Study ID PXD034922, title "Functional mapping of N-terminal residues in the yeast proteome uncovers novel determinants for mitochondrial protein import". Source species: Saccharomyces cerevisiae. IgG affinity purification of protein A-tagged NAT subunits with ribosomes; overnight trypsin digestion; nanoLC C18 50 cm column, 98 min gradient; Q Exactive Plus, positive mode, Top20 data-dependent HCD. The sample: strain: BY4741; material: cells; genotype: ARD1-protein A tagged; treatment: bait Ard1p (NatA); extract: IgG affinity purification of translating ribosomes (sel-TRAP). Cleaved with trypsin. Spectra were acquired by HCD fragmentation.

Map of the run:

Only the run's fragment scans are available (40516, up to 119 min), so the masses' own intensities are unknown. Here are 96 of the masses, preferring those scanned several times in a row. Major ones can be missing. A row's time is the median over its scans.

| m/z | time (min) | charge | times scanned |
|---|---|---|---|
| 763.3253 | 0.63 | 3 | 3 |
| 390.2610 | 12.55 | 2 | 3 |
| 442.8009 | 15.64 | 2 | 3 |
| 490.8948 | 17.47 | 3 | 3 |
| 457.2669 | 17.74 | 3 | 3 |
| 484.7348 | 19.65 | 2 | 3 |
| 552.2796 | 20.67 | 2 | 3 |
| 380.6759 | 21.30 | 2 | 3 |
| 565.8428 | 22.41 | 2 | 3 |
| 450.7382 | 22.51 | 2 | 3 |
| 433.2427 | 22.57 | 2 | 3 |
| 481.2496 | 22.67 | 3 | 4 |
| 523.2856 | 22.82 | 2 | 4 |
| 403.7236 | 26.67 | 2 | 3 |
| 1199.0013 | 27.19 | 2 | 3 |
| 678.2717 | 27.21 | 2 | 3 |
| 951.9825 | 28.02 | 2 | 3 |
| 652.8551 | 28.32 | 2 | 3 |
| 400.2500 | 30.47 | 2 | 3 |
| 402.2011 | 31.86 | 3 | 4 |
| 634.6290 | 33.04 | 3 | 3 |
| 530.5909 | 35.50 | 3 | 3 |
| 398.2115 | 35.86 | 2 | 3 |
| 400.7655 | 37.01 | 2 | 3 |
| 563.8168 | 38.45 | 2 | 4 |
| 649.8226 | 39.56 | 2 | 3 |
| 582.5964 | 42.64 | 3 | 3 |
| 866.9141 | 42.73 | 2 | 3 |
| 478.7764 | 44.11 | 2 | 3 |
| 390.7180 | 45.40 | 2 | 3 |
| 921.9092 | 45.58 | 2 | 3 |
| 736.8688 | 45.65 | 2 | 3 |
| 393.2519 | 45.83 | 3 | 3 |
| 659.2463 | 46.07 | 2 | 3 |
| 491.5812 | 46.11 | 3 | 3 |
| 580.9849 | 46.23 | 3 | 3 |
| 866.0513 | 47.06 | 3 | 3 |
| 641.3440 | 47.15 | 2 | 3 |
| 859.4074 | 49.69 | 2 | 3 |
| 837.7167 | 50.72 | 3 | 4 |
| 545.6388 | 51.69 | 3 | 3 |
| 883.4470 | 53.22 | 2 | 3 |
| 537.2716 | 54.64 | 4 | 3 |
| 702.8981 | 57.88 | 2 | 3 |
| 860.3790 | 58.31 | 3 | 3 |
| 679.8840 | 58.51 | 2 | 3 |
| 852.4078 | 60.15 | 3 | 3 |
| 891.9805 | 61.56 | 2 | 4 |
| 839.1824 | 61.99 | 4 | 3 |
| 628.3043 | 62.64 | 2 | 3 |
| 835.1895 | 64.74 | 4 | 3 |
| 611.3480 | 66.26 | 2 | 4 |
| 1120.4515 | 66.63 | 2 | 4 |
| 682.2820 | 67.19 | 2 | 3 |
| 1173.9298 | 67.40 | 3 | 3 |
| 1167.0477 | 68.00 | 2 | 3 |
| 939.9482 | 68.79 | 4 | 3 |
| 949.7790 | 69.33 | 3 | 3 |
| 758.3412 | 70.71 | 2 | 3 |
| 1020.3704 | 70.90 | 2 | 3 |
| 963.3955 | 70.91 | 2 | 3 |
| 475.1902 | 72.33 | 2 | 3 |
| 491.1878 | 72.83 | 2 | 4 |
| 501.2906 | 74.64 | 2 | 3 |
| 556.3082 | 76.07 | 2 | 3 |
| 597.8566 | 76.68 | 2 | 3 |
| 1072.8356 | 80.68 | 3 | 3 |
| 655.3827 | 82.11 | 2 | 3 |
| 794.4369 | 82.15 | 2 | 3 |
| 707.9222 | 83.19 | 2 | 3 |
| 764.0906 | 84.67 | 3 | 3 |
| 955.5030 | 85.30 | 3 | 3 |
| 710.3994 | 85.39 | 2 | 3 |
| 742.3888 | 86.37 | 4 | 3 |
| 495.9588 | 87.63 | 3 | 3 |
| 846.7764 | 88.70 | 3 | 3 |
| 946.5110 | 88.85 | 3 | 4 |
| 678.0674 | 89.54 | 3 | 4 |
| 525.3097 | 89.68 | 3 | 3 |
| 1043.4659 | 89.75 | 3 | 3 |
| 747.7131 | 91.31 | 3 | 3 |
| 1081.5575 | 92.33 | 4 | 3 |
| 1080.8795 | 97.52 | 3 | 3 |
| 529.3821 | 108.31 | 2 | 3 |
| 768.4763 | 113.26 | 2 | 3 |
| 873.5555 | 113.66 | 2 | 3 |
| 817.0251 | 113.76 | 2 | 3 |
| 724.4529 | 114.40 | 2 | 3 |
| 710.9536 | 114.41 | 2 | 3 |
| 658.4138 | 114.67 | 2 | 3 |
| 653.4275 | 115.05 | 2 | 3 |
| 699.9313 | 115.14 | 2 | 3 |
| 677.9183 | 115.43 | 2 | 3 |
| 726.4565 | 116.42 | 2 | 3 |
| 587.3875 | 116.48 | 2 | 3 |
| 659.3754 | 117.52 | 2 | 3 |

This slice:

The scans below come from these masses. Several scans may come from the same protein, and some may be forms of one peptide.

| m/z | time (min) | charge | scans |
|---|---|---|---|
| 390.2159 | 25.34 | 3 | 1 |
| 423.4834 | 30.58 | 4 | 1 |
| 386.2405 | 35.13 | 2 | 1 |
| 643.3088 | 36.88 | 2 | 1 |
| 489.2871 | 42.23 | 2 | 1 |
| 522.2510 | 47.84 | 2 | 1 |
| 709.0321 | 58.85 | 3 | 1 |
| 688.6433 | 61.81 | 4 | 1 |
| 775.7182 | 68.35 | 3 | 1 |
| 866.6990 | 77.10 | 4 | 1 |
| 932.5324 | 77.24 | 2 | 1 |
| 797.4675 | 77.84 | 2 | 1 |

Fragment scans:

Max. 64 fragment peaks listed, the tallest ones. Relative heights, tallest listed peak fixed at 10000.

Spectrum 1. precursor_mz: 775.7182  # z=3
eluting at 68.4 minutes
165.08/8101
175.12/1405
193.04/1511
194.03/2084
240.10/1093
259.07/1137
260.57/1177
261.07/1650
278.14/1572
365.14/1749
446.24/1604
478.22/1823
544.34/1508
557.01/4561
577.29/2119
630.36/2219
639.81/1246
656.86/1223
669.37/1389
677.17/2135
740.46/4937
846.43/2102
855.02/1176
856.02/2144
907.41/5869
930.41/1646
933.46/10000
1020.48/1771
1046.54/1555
Interpretation: unknown

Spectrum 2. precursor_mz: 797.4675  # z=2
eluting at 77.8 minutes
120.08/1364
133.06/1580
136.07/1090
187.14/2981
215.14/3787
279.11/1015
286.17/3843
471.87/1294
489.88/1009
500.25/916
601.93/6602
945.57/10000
Interpretation: TLAYSIPIVQTLFK [possible, 60%]
Peak identities: 945.57 y8, 215.14 b2, 286.17 b3, 187.14 a2, 120.08 F immonium, 136.07 Y immonium

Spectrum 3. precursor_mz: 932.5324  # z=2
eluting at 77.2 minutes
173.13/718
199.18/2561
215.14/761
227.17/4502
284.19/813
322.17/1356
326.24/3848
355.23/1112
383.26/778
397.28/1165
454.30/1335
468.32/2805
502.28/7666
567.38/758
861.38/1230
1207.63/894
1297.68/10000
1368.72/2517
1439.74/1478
Interpretation: ILVVAAPLLIDEDPMVR [probable, 90%]
Peak identities: 502.28 y4, 861.38 y7, 1297.68 y11, 1368.72 y12, 1439.74 y13, 227.17 b2, 326.24 b3, 567.38 b6, 199.18 a2, 383.26 internal LVVA

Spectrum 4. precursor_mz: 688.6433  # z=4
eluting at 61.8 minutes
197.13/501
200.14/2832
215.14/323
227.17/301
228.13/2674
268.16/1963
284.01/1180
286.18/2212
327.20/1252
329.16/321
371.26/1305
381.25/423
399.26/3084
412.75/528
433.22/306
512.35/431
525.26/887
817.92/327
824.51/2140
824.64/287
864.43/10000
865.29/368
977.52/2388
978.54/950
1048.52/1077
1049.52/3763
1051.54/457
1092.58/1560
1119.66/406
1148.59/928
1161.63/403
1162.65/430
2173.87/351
Interpretation: unassigned

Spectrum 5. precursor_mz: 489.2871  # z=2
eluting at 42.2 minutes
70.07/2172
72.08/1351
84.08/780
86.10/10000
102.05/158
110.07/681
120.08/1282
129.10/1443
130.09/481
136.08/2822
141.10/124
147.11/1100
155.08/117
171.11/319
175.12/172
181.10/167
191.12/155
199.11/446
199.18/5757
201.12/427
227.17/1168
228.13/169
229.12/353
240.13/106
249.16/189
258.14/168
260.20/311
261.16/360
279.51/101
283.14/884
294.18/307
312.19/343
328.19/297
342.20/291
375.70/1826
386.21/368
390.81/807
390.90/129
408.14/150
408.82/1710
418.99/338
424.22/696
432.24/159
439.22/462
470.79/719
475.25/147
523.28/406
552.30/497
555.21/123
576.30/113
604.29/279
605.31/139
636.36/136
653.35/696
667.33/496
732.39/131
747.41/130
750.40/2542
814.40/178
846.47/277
Interpretation: LIDIVYNK [confident, 99%]
Peak identities: 147.11 y1, 261.16 y2, 424.22 y3, 523.28 y4, 636.36 y5, 227.17 b2, 342.20 b3, 129.10 y1-18, 130.09 y1-17, 846.47 y7-18, 199.18 a2, 201.12 internal ID-28, 229.12 internal ID, 328.19 internal DIV, 72.08 V immonium, 84.08 K-17 immonium, 86.10 L/I immonium, 136.08 Y immonium

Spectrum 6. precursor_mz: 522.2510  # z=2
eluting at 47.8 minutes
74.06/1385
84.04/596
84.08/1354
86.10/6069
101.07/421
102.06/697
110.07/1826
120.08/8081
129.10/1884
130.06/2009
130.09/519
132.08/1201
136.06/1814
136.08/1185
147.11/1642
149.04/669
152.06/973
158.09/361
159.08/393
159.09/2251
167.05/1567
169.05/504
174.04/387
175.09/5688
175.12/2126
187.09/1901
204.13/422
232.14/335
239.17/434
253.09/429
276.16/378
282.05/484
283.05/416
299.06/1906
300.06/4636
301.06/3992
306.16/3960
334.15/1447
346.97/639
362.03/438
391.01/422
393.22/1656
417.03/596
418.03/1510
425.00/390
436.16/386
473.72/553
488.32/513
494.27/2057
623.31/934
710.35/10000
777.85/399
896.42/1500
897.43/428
Interpretation: FWSEAFTR [confident, 99%]
Peak identities: 175.12 y1, 276.16 y2, 494.27 y4, 623.31 y5, 710.35 y6, 896.42 y7, 334.15 b2, 158.09 y1-17, 306.16 a2, 74.06 T immonium, 84.04 E-18 immonium, 102.06 E immonium, 120.08 F immonium, 159.09 W immonium

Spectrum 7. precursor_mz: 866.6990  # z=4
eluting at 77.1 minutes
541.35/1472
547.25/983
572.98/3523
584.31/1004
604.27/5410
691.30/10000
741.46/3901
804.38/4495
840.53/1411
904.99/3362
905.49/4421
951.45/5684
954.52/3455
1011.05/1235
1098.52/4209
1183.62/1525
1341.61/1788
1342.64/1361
Interpretation: KVVMTFPGHVSPVSTLQVITNEFFISGAEGDR isolated at M+1 [probable, 90%]
Peak identities: 547.25 y5, 604.27 y6, 691.30 y7, 804.38 y8, 951.45 y9, 1098.52 y10, 1341.61 y12, 1183.62 b11, 904.99 b17(2+), 954.52 b18(2+), 1011.05 b19(2+), 905.49 b17(2+) 13C

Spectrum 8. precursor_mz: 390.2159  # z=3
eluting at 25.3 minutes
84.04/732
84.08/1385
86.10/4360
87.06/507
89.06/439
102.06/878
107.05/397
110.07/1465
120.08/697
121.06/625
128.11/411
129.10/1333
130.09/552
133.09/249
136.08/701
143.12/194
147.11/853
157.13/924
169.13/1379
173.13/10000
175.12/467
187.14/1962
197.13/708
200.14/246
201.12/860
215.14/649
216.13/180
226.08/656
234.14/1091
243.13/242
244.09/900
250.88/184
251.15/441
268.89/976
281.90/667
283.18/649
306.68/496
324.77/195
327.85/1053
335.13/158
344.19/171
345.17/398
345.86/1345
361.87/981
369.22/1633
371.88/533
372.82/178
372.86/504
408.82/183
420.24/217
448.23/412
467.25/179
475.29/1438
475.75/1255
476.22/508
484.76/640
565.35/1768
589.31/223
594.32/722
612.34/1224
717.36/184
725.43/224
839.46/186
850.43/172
Interpretation: SLENLHLQSK [confident, 99%]
Peak identities: 147.11 y1, 234.14 y2, 475.29 y4, 612.34 y5, 306.68 y5(2+), 725.43 y6, 420.24 y7(2+), 484.76 y8(2+), 201.12 b2, 129.10 y1-18, 130.09 y1-17, 216.13 y2-18, 344.19 y3-18, 345.17 y3-17, 475.75 y8-18(2+), 173.13 a2, 215.14 internal LE-28, 226.08 internal EN-18, 243.13 internal LE, 244.09 internal EN, 251.15 internal LH, 84.04 E-18 immonium, 84.08 K-17 immonium, 86.10 L/I immonium, 87.06 N immonium, 102.06 E immonium, 110.07 H immonium

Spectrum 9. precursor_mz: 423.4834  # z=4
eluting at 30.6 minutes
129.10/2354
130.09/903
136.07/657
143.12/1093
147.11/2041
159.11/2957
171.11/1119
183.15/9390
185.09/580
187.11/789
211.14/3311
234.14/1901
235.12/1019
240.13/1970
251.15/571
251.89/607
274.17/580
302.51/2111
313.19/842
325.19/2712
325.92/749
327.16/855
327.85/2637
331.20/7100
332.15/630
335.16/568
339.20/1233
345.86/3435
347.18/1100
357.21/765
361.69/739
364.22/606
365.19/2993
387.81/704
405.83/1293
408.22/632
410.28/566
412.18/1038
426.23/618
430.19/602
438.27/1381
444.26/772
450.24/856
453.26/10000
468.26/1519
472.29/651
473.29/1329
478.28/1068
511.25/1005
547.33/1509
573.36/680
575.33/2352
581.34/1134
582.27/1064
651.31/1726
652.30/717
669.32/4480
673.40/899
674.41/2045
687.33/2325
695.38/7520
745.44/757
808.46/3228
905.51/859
Interpretation: no reliable match

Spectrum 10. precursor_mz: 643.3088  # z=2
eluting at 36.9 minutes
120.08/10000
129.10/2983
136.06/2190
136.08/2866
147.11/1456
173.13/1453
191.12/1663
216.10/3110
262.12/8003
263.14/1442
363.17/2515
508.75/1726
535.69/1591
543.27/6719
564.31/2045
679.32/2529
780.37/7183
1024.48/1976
Interpretation: FNMLTSTDQTK [probable, 90%]
Peak identities: 147.11 y1, 679.32 y6, 780.37 y7, 1024.48 y9, 262.12 b2, 129.10 y1-18, 120.08 F immonium

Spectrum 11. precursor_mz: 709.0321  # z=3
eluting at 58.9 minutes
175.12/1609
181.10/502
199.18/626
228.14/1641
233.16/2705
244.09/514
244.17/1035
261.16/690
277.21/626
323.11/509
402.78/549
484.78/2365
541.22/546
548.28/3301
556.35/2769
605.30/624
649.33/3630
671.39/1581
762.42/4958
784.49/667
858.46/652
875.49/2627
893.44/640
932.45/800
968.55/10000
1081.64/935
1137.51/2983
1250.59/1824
Interpretation: LAHLQESNEDLLLTPFER [probable, 90%]
Peak identities: 175.12 y1, 548.28 y4, 649.33 y5, 762.42 y6, 875.49 y7, 893.44 b8, 1137.51 b10, 1250.59 b11, 858.46 y7-17, 244.09 internal NE

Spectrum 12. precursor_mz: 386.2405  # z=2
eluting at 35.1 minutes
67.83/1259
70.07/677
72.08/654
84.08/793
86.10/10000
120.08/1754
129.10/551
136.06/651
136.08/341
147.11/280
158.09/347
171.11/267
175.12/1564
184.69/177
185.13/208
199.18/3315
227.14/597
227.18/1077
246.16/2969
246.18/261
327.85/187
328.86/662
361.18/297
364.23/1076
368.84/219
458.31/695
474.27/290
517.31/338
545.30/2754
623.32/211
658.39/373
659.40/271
Interpretation: LLALDAR [confident, 99%]
Peak identities: 175.12 y1, 246.16 y2, 361.18 y3, 474.27 y4, 545.30 y5, 658.39 y6, 227.18 b2, 158.09 y1-17, 199.18 a2, 185.13 internal LA, 86.10 L/I immonium

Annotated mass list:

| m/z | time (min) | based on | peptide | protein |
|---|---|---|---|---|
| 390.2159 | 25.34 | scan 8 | SLENLHLQSK | RQT4 |
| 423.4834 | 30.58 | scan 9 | unassigned | - |
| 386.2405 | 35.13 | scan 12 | LLALDAR | UTP5 |
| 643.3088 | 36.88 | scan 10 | FNMLTSTDQTK | PRI2 |
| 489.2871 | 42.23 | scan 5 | LIDIVYNK | MST1 |
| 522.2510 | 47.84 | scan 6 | FWSEAFTR | PRI2 |
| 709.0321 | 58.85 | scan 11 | LAHLQESNEDLLLTPFER | LSG1 |
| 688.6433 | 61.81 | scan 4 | unassigned | - |
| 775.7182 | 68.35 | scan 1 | unassigned | - |
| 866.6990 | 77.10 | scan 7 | KVVMTFPGHVSPVSTLQVITNEFFISGAEGDR isolated at M+1 | UTP5 |
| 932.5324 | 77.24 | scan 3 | ILVVAAPLLIDEDPMVR | HSH155 |
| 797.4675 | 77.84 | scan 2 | TLAYSIPIVQTLFK (uncertain) | DBP6, if the peptide is right |

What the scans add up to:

- Scans 6 and 10: 2 peptides of DNA primase large subunit (PRI2, P20457). These scans cover residues 160-170 and 375-382 of its 528 residues.
- Scans 7 and 12: 2 peptides of U3 small nucleolar RNA-associated protein 5 (UTP5, Q04177). These scans cover residues 179-210 and 540-546 of its 643 residues.